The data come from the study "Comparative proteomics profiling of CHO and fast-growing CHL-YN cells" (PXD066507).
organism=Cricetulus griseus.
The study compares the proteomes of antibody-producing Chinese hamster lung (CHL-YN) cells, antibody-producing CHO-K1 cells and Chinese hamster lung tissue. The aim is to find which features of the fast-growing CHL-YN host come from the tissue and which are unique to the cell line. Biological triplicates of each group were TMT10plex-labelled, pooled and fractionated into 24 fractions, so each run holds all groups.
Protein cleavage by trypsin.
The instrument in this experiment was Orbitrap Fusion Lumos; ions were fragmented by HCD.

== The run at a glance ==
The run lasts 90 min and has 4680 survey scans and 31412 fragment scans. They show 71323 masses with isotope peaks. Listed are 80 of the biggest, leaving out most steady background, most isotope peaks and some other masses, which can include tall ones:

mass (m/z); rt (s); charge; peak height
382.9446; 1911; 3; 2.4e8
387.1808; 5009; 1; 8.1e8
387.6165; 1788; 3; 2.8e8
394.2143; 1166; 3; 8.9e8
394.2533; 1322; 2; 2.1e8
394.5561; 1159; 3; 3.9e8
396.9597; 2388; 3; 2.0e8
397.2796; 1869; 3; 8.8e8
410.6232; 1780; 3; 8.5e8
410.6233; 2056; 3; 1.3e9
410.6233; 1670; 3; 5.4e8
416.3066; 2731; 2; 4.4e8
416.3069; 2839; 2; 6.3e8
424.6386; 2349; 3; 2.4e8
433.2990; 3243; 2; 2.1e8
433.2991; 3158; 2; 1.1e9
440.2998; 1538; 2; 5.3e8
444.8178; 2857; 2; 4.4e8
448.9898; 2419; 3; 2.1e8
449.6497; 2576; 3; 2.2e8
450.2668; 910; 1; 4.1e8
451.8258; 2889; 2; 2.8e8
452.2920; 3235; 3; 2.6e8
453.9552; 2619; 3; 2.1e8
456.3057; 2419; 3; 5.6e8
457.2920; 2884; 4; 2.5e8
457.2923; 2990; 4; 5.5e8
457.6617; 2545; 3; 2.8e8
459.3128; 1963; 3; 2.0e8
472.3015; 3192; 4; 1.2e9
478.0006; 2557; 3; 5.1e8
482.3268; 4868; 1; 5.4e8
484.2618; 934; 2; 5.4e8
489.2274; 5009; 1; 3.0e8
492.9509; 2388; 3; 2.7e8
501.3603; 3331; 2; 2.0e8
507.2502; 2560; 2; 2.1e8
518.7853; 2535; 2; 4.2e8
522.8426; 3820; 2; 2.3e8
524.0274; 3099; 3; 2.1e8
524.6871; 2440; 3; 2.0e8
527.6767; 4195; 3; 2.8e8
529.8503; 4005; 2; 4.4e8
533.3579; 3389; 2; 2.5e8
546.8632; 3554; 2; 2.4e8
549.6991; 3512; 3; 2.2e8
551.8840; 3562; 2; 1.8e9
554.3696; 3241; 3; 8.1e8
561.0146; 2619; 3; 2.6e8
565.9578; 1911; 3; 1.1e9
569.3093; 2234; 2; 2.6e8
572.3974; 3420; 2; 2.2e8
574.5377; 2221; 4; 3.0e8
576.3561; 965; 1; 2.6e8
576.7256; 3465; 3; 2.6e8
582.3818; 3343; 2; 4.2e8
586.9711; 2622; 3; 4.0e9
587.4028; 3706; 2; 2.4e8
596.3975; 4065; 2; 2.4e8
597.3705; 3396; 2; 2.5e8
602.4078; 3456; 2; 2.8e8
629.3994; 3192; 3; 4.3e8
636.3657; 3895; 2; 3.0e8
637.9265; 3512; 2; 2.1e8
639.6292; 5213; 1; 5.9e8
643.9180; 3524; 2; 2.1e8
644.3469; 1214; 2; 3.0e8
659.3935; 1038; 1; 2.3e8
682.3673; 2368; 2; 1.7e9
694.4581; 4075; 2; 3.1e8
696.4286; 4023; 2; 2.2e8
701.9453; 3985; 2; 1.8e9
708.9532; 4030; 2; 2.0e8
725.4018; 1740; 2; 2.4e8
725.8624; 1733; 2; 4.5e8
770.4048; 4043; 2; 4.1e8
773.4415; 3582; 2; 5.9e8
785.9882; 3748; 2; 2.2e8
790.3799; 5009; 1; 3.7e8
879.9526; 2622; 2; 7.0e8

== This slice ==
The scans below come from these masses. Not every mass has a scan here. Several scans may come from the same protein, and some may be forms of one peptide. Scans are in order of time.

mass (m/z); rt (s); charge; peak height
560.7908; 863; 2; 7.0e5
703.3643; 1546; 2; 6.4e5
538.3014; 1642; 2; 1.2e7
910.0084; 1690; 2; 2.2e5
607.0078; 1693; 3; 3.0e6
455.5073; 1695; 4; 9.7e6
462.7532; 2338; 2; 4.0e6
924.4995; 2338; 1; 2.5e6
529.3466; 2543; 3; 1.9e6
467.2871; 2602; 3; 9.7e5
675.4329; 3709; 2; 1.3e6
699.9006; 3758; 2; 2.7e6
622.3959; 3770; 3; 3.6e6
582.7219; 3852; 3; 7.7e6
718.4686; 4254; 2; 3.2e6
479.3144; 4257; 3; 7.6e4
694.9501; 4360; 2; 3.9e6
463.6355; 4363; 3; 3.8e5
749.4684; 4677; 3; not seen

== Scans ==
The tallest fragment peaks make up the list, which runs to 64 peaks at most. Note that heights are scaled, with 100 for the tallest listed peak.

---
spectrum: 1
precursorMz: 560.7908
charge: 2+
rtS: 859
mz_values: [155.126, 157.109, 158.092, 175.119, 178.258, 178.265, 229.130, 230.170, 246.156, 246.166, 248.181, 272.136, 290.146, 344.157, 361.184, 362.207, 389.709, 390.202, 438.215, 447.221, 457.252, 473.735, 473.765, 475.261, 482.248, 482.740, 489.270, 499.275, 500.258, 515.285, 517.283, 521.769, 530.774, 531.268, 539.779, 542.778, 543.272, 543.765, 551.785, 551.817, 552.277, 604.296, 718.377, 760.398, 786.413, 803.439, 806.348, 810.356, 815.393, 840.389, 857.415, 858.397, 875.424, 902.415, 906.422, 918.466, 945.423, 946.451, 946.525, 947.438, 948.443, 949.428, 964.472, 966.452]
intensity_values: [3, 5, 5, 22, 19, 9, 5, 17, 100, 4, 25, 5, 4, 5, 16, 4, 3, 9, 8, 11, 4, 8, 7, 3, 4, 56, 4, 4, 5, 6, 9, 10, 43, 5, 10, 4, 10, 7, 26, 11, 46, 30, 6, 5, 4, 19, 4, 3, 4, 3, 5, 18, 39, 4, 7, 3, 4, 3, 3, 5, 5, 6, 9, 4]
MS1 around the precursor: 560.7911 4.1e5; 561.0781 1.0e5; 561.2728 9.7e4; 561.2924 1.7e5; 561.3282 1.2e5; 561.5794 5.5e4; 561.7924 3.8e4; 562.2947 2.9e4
Peptide call: [+229.1629]-C[+57.0215]VDRDAR - confident, 99%
From: Cold shock domain-containing protein E1 (Csde1, A0A8C2MFU6)
Peaks accounted for: 157.109 is y1-H2O | 158.092 is y1-NH3 | 175.119 is y1 | 229.130 is y2-NH3 | 230.170 is cleaved tag | 246.156 is y2 | 272.136 is DR internal | 344.157 is y3-NH3 | 361.184 is y3 | 362.207 is a1 | 390.202 is b1 | 438.215 is b5^2+ | 473.735 is b6^2+ | 489.270 is b2 | 499.275 is y4-H2O | 500.258 is y4-NH3 | 517.283 is y4 | 551.785 is p-H2O^2+ | 552.277 is p-NH3^2+ | 604.296 is b3 | 760.398 is b4 | 857.415 is b5-H2O | 858.397 is b5-NH3 | 875.424 is b5

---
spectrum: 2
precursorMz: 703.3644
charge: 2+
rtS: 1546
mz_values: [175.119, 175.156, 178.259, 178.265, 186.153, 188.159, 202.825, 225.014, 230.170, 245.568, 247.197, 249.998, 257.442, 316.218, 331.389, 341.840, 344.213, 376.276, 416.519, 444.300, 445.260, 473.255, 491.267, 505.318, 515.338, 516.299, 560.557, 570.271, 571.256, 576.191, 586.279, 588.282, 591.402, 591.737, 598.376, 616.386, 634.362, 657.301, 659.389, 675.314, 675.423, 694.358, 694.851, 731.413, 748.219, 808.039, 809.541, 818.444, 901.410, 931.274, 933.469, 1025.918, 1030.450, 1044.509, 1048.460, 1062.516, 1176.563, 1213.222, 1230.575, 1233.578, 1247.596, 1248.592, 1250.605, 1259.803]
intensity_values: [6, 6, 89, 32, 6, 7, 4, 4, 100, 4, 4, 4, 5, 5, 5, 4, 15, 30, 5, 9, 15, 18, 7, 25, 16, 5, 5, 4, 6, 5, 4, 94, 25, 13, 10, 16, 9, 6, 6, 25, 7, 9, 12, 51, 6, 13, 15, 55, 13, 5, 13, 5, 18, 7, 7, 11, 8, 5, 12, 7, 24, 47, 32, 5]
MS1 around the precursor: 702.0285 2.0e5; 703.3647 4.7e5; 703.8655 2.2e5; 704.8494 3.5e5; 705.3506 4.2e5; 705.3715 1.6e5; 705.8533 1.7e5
Peptide call: [+229.1629]-NEDSPEEK[+229.1629] - confident, 99%
From: Intraflagellar transport protein 88 homolog (Ift88, A0A8C2M9B4)
Peaks accounted for: 230.170 is cleaved tag | 316.218 is a1 | 344.213 is b1 | 376.276 is y1 | 445.260 is a2 | 473.255 is b2 | 505.318 is y2 | 570.271 is b3-H2O | 571.256 is b3-NH3 | 588.282 is b3 | 634.362 is y3 | 657.301 is b4-H2O | 675.314 is b4 | 694.358 is p-H2O^2+ | 694.851 is p-NH3^2+ | 731.413 is y4 | 818.444 is y5 | 901.410 is b6 | 933.469 is y6 | 1030.450 is b7 | 1044.509 is y7-H2O | 1062.516 is y7

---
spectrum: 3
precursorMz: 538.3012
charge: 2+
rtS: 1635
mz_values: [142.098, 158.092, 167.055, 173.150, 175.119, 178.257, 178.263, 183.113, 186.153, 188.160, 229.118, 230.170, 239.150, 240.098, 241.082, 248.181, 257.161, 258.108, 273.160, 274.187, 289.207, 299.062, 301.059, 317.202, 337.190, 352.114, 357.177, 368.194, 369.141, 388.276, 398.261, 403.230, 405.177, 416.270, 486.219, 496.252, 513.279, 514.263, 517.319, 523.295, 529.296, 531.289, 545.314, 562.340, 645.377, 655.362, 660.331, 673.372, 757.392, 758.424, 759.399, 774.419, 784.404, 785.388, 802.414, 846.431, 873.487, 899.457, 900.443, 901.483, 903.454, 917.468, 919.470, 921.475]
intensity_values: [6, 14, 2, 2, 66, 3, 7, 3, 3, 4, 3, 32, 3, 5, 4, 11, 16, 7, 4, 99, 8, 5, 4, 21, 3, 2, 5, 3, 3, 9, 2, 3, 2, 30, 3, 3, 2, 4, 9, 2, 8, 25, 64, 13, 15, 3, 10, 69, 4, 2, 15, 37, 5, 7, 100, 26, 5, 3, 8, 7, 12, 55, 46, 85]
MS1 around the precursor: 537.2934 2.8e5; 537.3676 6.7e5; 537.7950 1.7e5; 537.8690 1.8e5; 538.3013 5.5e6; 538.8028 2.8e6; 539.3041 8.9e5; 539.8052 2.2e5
Peptide call: [+229.1629]-SVEQEVR - confident, 99%
From: FAST kinase domain-containing protein 4 (Tbrg4, G3HMC7)
Peaks accounted for: 158.092 is y1-NH3 | 175.119 is y1 | 229.118 is VE internal | 230.170 is cleaved tag | 240.098 is EQ-H2O internal | 257.161 is y2-NH3 | 258.108 is EQ internal | 274.187 is y2 | 289.207 is a1 | 317.202 is b1 | 357.177 is VEQ internal | 388.276 is a2 | 398.261 is b2-H2O | 403.230 is y3 | 416.270 is b2 | 486.219 is VEQE internal | 513.279 is y4-H2O | 514.263 is y4-NH3 | 517.319 is a3 | 529.296 is p-H2O^2+ | 531.289 is y4 | 545.314 is b3 | 645.377 is a4 | 655.362 is b4-H2O | 660.331 is y5 | 673.372 is b4 | 759.399 is y6 | 774.419 is a5 | 784.404 is b5-H2O | 785.388 is b5-NH3 | 802.414 is b5 | 873.487 is a6 | 901.483 is b6

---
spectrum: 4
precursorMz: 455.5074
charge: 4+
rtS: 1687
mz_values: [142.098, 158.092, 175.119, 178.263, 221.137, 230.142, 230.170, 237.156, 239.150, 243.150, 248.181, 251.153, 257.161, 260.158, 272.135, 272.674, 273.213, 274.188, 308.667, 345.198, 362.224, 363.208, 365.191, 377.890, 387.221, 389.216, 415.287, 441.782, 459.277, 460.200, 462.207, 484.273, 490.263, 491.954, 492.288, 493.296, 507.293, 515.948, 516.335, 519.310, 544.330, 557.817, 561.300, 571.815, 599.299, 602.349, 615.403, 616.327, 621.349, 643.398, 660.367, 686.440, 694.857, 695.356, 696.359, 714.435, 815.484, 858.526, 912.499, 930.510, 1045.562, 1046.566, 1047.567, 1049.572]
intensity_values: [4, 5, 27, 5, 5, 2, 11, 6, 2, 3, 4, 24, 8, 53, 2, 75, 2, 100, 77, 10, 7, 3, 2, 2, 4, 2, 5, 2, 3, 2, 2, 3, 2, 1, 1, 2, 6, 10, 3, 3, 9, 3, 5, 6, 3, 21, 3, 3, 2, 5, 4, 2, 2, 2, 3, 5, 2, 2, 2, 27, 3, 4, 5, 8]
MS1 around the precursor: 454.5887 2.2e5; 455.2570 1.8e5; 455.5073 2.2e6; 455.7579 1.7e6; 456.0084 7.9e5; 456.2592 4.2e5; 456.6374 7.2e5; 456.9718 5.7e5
Peptide call: [+229.1629]-DRN[+0.9840]GK[+229.1629]EVATDVR - confident, 99%
From: Cold shock domain-containing protein E1 (Csde1, A0A8C2MFU6)
Peaks accounted for: 158.092 is y1-NH3 | 175.119 is y1 | 230.170 is cleaved tag | 251.153 is b2^2+ | 257.161 is y2-NH3 | 272.135 is RN[+0.9840] internal | 274.188 is y2 | 308.667 is b3^2+ | 345.198 is b1 | 387.221 is b6^3+ | 389.216 is y3 | 415.287 is GK[+229.1629] internal | 484.273 is b2-NH3 | 490.263 is y4 | 507.293 is b5-NH3^2+ | 515.948 is b10^3+ | 544.330 is GK[+229.1629]E internal | 561.300 is y5 | 571.815 is b6-NH3^2+ | 599.299 is b3-NH3 | 602.349 is y9^2+ | 616.327 is b3 | 621.349 is b7-NH3^2+ | 643.398 is GK[+229.1629]EV internal | 660.367 is y6

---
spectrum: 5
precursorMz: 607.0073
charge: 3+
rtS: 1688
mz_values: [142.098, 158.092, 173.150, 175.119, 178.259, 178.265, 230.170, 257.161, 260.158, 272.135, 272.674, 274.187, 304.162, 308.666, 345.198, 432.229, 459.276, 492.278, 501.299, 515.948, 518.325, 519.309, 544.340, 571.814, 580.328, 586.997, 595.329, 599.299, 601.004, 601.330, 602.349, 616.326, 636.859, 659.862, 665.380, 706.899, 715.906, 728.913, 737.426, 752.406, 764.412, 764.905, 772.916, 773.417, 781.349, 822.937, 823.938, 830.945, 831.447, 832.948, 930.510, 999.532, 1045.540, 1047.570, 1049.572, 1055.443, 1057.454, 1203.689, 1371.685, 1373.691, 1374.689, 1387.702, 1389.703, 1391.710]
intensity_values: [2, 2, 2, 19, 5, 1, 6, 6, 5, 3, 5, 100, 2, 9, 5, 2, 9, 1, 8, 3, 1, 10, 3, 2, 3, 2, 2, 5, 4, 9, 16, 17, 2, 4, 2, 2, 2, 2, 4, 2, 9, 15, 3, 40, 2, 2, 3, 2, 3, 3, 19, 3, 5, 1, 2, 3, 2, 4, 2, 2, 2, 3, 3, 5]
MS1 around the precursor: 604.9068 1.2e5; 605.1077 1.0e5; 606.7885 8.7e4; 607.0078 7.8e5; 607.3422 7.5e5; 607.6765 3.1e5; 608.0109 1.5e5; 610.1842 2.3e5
The same neutral mass as scan 4, at another charge and at about the same time. Recurring here: that scan's b1, b3, b3^2+, y1, y2 and y9^2+.
Peptide call: [+229.1629]-DRN[+0.9840]GK[+229.1629]EVATDVR - confident, 98%
From: Cold shock domain-containing protein E1 (Csde1, A0A8C2MFU6)
Peaks accounted for: 158.092 is y1-NH3 | 175.119 is y1 | 230.170 is cleaved tag | 257.161 is y2-NH3 | 272.135 is RN[+0.9840] internal | 274.187 is y2 | 308.666 is b3^2+ | 345.198 is b1 | 492.278 is y11^3+ | 501.299 is b2 | 571.814 is b6-NH3^2+ | 580.328 is b6^2+ | 599.299 is b3-NH3 | 601.004 is p-H2O^3+ | 601.330 is p-NH3^3+ | 602.349 is y9^2+ | 616.326 is b3 | 659.862 is y10^2+ | 665.380 is b8^2+ | 706.899 is b9-H2O^2+ | 715.906 is b9^2+ | 728.913 is y11-H2O^2+ | 764.412 is b10-H2O^2+ | 764.905 is b10-NH3^2+ | 773.417 is b10^2+ | 1203.689 is y9

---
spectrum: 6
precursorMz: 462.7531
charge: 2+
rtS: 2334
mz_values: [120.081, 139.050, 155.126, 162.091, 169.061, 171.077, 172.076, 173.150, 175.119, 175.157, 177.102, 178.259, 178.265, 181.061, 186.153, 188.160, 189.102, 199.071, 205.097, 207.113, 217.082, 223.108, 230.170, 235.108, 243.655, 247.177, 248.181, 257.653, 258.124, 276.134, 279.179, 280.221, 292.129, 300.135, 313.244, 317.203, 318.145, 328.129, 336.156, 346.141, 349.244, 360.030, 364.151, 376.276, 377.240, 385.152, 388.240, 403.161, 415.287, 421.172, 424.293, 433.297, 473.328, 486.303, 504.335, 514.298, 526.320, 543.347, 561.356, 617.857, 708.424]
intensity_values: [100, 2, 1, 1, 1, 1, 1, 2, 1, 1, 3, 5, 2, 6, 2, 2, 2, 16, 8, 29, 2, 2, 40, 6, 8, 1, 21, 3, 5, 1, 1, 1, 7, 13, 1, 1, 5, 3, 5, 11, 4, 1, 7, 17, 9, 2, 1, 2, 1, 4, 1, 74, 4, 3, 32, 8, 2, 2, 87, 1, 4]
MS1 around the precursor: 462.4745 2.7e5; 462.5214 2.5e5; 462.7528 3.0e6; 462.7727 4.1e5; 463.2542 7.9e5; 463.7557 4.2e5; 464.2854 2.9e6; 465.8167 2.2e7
Peptide call: [+42.0106]-SSFGAGK[+229.1629] - confident, 99%
From: Echinoderm microtubule-associated protein-like 2 isoform X3 (Eml2, A0A9J7H7E2)
Peaks accounted for: 120.081 is Imm-F | 177.102 is FG-CO internal | 199.071 is b2-H2O | 205.097 is FG internal | 207.113 is SF-CO internal | 217.082 is b2 | 230.170 is cleaved tag | 235.108 is SF internal | 276.134 is FGA internal | 292.129 is SFG internal | 336.156 is a3 | 346.141 is b3-H2O | 364.151 is b3 | 376.276 is y1 | 403.161 is b4-H2O | 415.287 is y2-H2O | 421.172 is b4 | 433.297 is y2 | 504.335 is y3 | 543.347 is y4-H2O | 561.356 is y4 | 708.424 is y5

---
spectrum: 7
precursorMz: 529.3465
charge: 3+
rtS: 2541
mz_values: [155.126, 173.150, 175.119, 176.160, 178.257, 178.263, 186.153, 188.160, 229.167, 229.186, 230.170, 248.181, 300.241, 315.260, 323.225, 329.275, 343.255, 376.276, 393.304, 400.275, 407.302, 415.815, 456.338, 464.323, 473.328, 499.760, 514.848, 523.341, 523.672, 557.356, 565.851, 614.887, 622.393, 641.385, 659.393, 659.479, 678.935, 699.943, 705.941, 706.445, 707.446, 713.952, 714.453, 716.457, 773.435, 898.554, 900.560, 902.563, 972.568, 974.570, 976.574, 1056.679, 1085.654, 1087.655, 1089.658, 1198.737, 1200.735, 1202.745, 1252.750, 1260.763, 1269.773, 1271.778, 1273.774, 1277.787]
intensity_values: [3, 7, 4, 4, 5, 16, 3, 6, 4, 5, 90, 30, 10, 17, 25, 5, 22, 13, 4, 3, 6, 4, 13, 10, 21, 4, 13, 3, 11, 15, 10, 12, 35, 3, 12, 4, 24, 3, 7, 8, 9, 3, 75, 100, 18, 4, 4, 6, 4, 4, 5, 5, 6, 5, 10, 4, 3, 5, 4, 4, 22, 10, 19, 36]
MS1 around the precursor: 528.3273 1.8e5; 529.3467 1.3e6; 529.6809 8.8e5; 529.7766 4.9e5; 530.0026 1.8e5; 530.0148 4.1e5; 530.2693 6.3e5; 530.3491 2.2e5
Peptide call: [+229.1629]-ILK[+229.1629]NEGPK[+229.1629] - confident, 99%
From: Tricarboxylate transport protein, mitochondrial (Slc25a1, A0A8C2N1N5)
Peaks accounted for: 230.170 is cleaved tag | 315.260 is a1 | 343.255 is b1 | 376.276 is y1 | 407.302 is b3^2+ | 456.338 is b2 | 464.323 is b4^2+ | 473.328 is y2 | 523.341 is p-H2O^3+ | 523.672 is p-NH3^3+ | 557.356 is b6^2+ | 565.851 is y6^2+ | 622.393 is y7^2+ | 641.385 is y4-H2O | 659.393 is y4 | 773.435 is y5 | 1056.679 is b5

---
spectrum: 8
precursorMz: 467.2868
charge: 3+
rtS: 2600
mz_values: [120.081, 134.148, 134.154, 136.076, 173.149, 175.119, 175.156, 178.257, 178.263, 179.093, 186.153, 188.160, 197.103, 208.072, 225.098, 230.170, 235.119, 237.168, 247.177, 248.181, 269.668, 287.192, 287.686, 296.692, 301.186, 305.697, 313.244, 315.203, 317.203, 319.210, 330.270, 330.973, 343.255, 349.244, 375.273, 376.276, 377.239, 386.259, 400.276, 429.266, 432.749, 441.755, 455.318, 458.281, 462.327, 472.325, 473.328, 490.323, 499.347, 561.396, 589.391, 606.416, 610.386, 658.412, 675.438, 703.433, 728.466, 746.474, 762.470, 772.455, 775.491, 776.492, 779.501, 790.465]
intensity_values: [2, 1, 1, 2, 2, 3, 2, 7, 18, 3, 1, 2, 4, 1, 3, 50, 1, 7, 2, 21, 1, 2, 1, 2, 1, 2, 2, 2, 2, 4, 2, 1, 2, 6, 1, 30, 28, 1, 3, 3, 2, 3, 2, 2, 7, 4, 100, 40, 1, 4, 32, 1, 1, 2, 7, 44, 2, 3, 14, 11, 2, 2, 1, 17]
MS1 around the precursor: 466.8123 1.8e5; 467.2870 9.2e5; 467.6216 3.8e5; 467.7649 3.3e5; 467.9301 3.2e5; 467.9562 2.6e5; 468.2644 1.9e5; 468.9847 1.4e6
Peptide call: [+229.1629]-FIVNSHPK[+229.1629] - confident, 99%
From: Small ribosomal subunit protein mS39 (Ptcd3, A0A8C2LV87)
Peaks accounted for: 120.081 is Imm-F | 197.103 is SH-CO internal | 225.098 is SH internal | 230.170 is cleaved tag | 235.119 is HP internal | 237.168 is y2^2+ | 305.697 is y3^2+ | 349.244 is a1 | 376.276 is y1 | 377.239 is b1 | 455.318 is y2-H2O | 462.327 is a2 | 473.328 is y2 | 490.323 is b2 | 561.396 is a3 | 589.391 is b3 | 610.386 is y3 | 675.438 is a4 | 703.433 is b4 | 762.470 is a5 | 772.455 is b5-H2O | 790.465 is b5

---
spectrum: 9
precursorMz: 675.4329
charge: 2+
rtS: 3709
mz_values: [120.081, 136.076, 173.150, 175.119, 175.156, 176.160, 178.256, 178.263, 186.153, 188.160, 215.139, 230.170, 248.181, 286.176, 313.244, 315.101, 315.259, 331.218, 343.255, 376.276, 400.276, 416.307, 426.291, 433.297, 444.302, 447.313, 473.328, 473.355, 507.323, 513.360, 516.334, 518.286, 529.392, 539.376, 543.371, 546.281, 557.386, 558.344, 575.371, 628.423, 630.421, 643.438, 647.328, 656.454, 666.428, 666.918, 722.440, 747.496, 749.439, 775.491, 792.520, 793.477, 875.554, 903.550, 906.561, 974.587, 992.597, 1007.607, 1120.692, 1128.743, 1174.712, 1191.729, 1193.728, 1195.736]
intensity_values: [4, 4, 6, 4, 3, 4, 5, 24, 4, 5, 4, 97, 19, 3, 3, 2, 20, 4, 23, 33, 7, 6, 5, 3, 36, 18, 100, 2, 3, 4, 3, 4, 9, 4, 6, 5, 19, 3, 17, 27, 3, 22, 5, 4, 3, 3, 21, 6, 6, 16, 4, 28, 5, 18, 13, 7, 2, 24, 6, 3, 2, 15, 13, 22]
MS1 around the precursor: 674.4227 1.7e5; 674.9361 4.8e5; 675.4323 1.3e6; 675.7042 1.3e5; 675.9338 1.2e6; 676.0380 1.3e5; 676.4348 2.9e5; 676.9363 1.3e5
Peptide call: [+229.1629]-LTIAFQAK[+229.1629] - confident, 99%
From: Cold shock domain-containing protein E1 (Csde1, A0A8C2MFU6)
Peaks accounted for: 120.081 is Imm-F | 215.139 is TI internal | 230.170 is cleaved tag | 286.176 is TIA internal | 315.259 is a1 | 343.255 is b1 | 376.276 is y1 | 416.307 is a2 | 426.291 is b2-H2O | 444.302 is b2 | 447.313 is y2 | 529.392 is a3 | 539.376 is b3-H2O | 557.386 is b3 | 558.344 is y3-NH3 | 575.371 is y3 | 628.423 is b4 | 666.428 is p-H2O^2+ | 666.918 is p-NH3^2+ | 722.440 is y4 | 747.496 is a5 | 775.491 is b5 | 793.477 is y5 | 875.554 is a6 | 903.550 is b6 | 906.561 is y6 | 974.587 is b7 | 1007.607 is y7

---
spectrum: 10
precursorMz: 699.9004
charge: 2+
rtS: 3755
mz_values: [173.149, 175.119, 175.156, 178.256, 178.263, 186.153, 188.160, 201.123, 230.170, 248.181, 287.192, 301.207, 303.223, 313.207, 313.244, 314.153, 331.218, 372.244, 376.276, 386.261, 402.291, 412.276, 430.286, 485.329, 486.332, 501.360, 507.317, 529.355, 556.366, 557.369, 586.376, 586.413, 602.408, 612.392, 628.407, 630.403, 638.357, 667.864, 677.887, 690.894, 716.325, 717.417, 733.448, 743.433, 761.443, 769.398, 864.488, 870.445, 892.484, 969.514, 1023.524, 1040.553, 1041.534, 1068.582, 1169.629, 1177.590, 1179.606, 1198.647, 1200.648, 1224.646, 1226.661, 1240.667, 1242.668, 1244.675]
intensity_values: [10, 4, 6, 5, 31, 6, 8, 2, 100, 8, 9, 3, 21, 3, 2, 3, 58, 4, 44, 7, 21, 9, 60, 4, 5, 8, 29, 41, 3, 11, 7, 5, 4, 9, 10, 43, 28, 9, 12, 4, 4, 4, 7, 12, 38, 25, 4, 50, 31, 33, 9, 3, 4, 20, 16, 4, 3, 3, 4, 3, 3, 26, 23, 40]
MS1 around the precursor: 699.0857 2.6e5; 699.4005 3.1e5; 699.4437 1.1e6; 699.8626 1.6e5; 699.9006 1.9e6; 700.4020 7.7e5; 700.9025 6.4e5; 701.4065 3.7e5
Peptide call: [+229.1629]-TVVTMMMK[+229.1629] - confident, 99%
From: FAST kinase domain-containing protein 4 (Tbrg4, G3HMC7)
Peaks accounted for: 201.123 is VT internal | 230.170 is cleaved tag | 303.223 is a1 | 331.218 is b1 | 376.276 is y1 | 402.291 is a2 | 412.276 is b2-H2O | 430.286 is b2 | 501.360 is a3 | 507.317 is y2 | 529.355 is b3 | 602.408 is a4 | 612.392 is b4-H2O | 630.403 is b4 | 638.357 is y3 | 690.894 is p-H2O^2+ | 733.448 is a5 | 743.433 is b5-H2O | 761.443 is b5 | 769.398 is y4 | 864.488 is a6 | 870.445 is y5 | 892.484 is b6 | 969.514 is y6 | 1023.524 is b7 | 1068.582 is y7

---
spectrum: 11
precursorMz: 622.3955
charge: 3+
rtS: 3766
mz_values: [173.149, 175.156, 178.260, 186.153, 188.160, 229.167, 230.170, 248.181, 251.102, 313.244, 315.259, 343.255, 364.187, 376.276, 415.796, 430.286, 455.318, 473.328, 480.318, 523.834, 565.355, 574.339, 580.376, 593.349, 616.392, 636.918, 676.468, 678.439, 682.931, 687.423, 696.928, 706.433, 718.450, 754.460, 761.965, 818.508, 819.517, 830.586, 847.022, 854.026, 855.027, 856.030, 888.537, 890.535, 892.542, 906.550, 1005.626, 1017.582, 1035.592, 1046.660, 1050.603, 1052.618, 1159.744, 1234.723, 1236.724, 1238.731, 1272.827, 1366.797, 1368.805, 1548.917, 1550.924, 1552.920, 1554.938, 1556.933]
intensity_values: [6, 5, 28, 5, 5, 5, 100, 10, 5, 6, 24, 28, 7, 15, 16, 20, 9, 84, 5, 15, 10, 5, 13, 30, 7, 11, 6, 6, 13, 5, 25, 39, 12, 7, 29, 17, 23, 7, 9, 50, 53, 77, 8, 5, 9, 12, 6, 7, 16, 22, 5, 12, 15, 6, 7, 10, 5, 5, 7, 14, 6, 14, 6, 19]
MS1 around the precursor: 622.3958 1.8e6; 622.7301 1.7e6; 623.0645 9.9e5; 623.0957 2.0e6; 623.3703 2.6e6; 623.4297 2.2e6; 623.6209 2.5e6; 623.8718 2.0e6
Peptide call: [+229.1629]-LSYLLSEK[+229.1629]PK[+229.1629] - confident, 99%
From: FAST kinase domain-containing protein 4 (Tbrg4, G3HMC7)
Peaks accounted for: 230.170 is cleaved tag | 251.102 is SY internal | 315.259 is a1 | 343.255 is b1 | 364.187 is SYL internal | 376.276 is y1 | 415.796 is y3^2+ | 430.286 is b2 | 455.318 is y2-H2O | 473.328 is y2 | 480.318 is y4^2+ | 523.834 is y5^2+ | 565.355 is a3 | 574.339 is SEK[+229.1629] internal | 580.376 is y6^2+ | 593.349 is b3 | 616.392 is p-H2O^3+ | 636.918 is y7^2+ | 678.439 is a4 | 687.423 is LSEK[+229.1629] internal | 696.928 is b8^2+ | 706.433 is b4 | 718.450 is y8^2+ | 761.965 is y9^2+ | 819.517 is b5 | 830.586 is y3 | 888.537 is b6-H2O | 906.550 is b6 | 1017.582 is b7-H2O | 1035.592 is b7 | 1046.660 is y5 | 1159.744 is y6 | 1272.827 is y7

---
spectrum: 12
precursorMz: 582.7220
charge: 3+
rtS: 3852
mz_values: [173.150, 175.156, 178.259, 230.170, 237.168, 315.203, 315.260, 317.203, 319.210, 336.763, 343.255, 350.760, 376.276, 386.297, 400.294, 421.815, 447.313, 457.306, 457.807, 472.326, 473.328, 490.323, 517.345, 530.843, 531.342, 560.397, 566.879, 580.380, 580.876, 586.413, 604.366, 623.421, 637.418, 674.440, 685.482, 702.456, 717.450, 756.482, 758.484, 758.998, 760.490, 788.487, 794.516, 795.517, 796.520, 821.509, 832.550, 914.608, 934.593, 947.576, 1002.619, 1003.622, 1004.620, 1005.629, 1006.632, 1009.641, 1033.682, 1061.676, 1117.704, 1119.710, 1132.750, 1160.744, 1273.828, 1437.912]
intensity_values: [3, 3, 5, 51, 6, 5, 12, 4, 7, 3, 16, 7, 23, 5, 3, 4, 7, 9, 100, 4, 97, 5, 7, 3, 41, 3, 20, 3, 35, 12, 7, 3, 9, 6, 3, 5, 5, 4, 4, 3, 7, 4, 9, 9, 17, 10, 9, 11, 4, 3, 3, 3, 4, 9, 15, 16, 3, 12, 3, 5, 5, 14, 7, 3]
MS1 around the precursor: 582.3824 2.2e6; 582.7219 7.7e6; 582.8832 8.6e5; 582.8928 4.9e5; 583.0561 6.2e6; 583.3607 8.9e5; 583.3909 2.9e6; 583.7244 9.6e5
Peptide call: [+229.1629]-IK[+229.1629]VDFVIPK[+229.1629] - confident, 99%
From: Cold shock domain-containing protein E1 (Csde1, A0A8C2MFU6)
Peaks accounted for: 230.170 is cleaved tag | 237.168 is y2^2+ | 315.260 is a1 | 343.255 is b1 | 350.760 is b2^2+ | 376.276 is y1 | 400.294 is b3^2+ | 457.807 is b4^2+ | 473.328 is y2 | 531.342 is b5^2+ | 580.876 is b6^2+ | 586.413 is y3 | 637.418 is b7^2+ | 685.482 is y4 | 702.456 is y8^2+ | 832.550 is y5 | 914.608 is b4 | 947.576 is y6 | 1033.682 is a5 | 1061.676 is b5 | 1132.750 is a6 | 1160.744 is b6 | 1273.828 is b7

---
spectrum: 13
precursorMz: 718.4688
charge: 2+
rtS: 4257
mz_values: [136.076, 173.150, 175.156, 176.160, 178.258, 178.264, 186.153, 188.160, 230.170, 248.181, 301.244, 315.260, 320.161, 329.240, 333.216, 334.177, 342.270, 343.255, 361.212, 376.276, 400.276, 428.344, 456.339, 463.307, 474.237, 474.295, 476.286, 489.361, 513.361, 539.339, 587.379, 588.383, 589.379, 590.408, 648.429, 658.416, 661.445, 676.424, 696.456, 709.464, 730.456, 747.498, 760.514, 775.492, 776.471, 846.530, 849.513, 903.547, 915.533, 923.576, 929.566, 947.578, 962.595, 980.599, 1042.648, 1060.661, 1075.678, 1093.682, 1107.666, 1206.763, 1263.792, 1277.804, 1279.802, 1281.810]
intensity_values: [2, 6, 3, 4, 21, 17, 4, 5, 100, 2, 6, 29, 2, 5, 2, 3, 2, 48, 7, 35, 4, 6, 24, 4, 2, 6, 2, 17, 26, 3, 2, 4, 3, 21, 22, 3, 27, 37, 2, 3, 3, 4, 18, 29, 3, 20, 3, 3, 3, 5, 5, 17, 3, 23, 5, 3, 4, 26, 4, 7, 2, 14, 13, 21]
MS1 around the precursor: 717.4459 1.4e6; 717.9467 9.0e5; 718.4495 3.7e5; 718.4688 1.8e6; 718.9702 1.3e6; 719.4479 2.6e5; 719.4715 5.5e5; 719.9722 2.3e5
Peptide call: [+229.1629]-LLGYVATLK[+229.1629] - confident, 99%
From: Cold shock domain-containing protein E1 (Csde1, A0A8C2MFU6)
Peaks accounted for: 136.076 is Imm-Y | 230.170 is cleaved tag | 315.260 is a1 | 320.161 is GYV internal | 334.177 is LGY internal | 343.255 is b1 | 376.276 is y1 | 428.344 is a2 | 456.339 is b2 | 489.361 is y2 | 513.361 is b3 | 590.408 is y3 | 648.429 is a4 | 658.416 is b4-H2O | 661.445 is y4 | 676.424 is b4 | 709.464 is p-H2O^2+ | 747.498 is a5 | 760.514 is y5 | 775.492 is b5 | 846.530 is b6 | 923.576 is y6 | 929.566 is b7-H2O | 947.578 is b7 | 962.595 is y7-H2O | 980.599 is y7 | 1042.648 is b8-H2O | 1060.661 is b8 | 1075.678 is y8-H2O | 1093.682 is y8

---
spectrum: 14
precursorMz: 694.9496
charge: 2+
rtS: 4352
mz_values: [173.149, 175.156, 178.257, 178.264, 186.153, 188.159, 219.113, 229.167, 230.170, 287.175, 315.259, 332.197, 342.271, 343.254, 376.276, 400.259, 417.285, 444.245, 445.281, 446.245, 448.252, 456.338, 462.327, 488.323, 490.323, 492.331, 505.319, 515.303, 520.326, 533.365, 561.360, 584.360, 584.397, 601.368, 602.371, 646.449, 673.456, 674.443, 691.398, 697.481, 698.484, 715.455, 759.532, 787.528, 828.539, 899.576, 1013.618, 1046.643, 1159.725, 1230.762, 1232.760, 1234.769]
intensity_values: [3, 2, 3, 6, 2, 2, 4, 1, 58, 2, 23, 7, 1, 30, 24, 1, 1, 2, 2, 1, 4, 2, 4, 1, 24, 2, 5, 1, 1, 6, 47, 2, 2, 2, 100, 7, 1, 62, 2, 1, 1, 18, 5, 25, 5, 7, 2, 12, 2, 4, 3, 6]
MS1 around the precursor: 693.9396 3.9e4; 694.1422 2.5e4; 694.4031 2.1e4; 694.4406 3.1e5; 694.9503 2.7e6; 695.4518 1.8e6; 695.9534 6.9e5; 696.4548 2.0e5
Peptide call: [+229.1629]-IFALIPEK[+229.1629] - confident, 99%
From: Small ribosomal subunit protein mS39 (Ptcd3, A0A8C2LV87)
Peaks accounted for: 219.113 is FA internal | 230.170 is cleaved tag | 315.259 is a1 | 332.197 is FAL internal | 343.254 is b1 | 376.276 is y1 | 445.281 is FALI internal | 462.327 is a2 | 490.323 is b2 | 505.319 is y2 | 533.365 is a3 | 561.360 is b3 | 584.360 is y3-H2O | 602.371 is y3 | 646.449 is a4 | 674.443 is b4 | 715.455 is y4 | 759.532 is a5 | 787.528 is b5 | 828.539 is y5 | 899.576 is y6 | 1013.618 is b7 | 1046.643 is y7

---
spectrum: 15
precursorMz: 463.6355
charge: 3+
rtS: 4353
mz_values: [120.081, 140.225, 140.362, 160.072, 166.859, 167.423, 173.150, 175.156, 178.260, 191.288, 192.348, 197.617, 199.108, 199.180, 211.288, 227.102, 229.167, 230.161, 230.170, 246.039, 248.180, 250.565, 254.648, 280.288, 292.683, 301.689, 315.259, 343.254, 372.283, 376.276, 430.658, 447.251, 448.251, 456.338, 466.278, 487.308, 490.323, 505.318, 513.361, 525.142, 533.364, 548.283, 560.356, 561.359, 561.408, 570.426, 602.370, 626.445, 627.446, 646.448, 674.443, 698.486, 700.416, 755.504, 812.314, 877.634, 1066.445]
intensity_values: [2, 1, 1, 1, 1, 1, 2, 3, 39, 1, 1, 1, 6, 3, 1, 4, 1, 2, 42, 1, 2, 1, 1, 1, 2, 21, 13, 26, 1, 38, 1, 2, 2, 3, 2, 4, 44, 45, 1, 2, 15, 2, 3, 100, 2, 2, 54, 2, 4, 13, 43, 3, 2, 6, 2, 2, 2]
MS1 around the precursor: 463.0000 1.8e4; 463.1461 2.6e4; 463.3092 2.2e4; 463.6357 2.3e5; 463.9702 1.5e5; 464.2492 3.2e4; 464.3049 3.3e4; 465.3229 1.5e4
The same neutral mass as scan 14, in a different charge state and at about the same time. The peaks in common include that scan's b1, b2, b3, b4, y1, y2 and y3.
Peptide call: [+229.1629]-IFALIPEK[+229.1629] - confident, 99%
From: Small ribosomal subunit protein mS39 (Ptcd3, A0A8C2LV87)
Peaks accounted for: 120.081 is Imm-F | 199.108 is PE-CO internal | 227.102 is PE internal | 230.170 is cleaved tag | 292.683 is y3-H2O^2+ | 301.689 is y3^2+ | 315.259 is a1 | 343.254 is b1 | 376.276 is y1 | 487.308 is y2-H2O | 490.323 is b2 | 505.318 is y2 | 533.364 is a3 | 561.359 is b3 | 602.370 is y3 | 646.448 is a4 | 674.443 is b4

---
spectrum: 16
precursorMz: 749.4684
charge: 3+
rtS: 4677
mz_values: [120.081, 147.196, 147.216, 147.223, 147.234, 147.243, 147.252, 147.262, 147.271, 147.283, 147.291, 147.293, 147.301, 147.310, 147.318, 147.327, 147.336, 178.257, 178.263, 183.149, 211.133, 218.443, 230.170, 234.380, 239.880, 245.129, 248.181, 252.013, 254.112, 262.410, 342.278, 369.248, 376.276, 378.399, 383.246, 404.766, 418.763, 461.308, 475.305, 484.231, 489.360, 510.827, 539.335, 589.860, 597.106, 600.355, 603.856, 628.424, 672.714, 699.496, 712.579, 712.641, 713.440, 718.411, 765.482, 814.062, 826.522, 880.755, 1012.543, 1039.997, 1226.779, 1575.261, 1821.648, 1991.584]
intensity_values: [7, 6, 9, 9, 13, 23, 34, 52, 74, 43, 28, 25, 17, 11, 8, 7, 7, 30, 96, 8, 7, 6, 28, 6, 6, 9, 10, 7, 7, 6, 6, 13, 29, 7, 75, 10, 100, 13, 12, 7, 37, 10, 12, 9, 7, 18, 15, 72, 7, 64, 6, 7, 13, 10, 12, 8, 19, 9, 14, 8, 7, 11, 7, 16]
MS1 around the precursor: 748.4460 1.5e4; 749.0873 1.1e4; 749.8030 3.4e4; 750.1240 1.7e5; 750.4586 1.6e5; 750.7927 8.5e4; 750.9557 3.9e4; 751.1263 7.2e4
Peptide call: [+229.1629]-TLLAHAIAGELDLPILK[+229.1629] - confident, 99%
From: Nuclear valosin-containing protein-like (Nvl, A0A8C2LNT3)
Peaks accounted for: 230.170 is cleaved tag | 376.276 is y1 | 383.246 is b5^2+ | 418.763 is b6^2+ | 475.305 is b7^2+ | 489.360 is y2 | 510.827 is b8^2+ | 539.335 is b9^2+ | 603.856 is b10^2+ | 628.424 is b4 | 699.496 is y4 | 765.482 is b5

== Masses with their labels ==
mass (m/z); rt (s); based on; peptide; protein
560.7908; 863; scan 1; [+229.1629]-C[+57.0215]VDRDAR; Csde1
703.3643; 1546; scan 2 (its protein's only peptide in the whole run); [+229.1629]-NEDSPEEK[+229.1629]; Ift88 (rests on one peptide)
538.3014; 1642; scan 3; [+229.1629]-SVEQEVR; Tbrg4
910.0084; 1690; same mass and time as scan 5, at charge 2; [+229.1629]-DRN[+0.9840]GK[+229.1629]EVATDVR; Csde1
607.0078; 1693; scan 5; [+229.1629]-DRN[+0.9840]GK[+229.1629]EVATDVR; Csde1
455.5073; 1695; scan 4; [+229.1629]-DRN[+0.9840]GK[+229.1629]EVATDVR; Csde1
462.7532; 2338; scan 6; [+42.0106]-SSFGAGK[+229.1629]; Eml2
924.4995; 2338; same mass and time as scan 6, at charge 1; [+42.0106]-SSFGAGK[+229.1629]; Eml2
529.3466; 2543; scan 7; [+229.1629]-ILK[+229.1629]NEGPK[+229.1629]; Slc25a1
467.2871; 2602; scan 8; [+229.1629]-FIVNSHPK[+229.1629]; Ptcd3
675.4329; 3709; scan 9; [+229.1629]-LTIAFQAK[+229.1629]; Csde1
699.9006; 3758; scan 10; [+229.1629]-TVVTMMMK[+229.1629]; Tbrg4
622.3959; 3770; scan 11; [+229.1629]-LSYLLSEK[+229.1629]PK[+229.1629]; Tbrg4
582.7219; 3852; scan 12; [+229.1629]-IK[+229.1629]VDFVIPK[+229.1629]; Csde1
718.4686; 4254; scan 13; [+229.1629]-LLGYVATLK[+229.1629]; Csde1
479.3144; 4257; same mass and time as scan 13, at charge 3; [+229.1629]-LLGYVATLK[+229.1629]; Csde1
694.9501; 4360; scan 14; [+229.1629]-IFALIPEK[+229.1629]; Ptcd3
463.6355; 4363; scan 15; [+229.1629]-IFALIPEK[+229.1629]; Ptcd3
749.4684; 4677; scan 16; [+229.1629]-TLLAHAIAGELDLPILK[+229.1629]; Nvl

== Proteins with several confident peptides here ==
- Scans 1, 4, 5, 9, 12 and 13: 5 peptides of Cold shock domain-containing protein E1 (Csde1, A0A8C2MFU6). These scans cover residues 235-246, 287-295, 365-371, 468-475 and 519-527 of its 798 residues.
- Scans 3, 10 and 11: 3 peptides of FAST kinase domain-containing protein 4 (Tbrg4, G3HMC7). These scans cover residues 105-114, 165-171 and 221-228 of its 629 residues.
- Scans 8, 14 and 15: 2 peptides of Small ribosomal subunit protein mS39 (Ptcd3, A0A8C2LV87). These scans cover residues 119-126 and 245-252 of its 688 residues.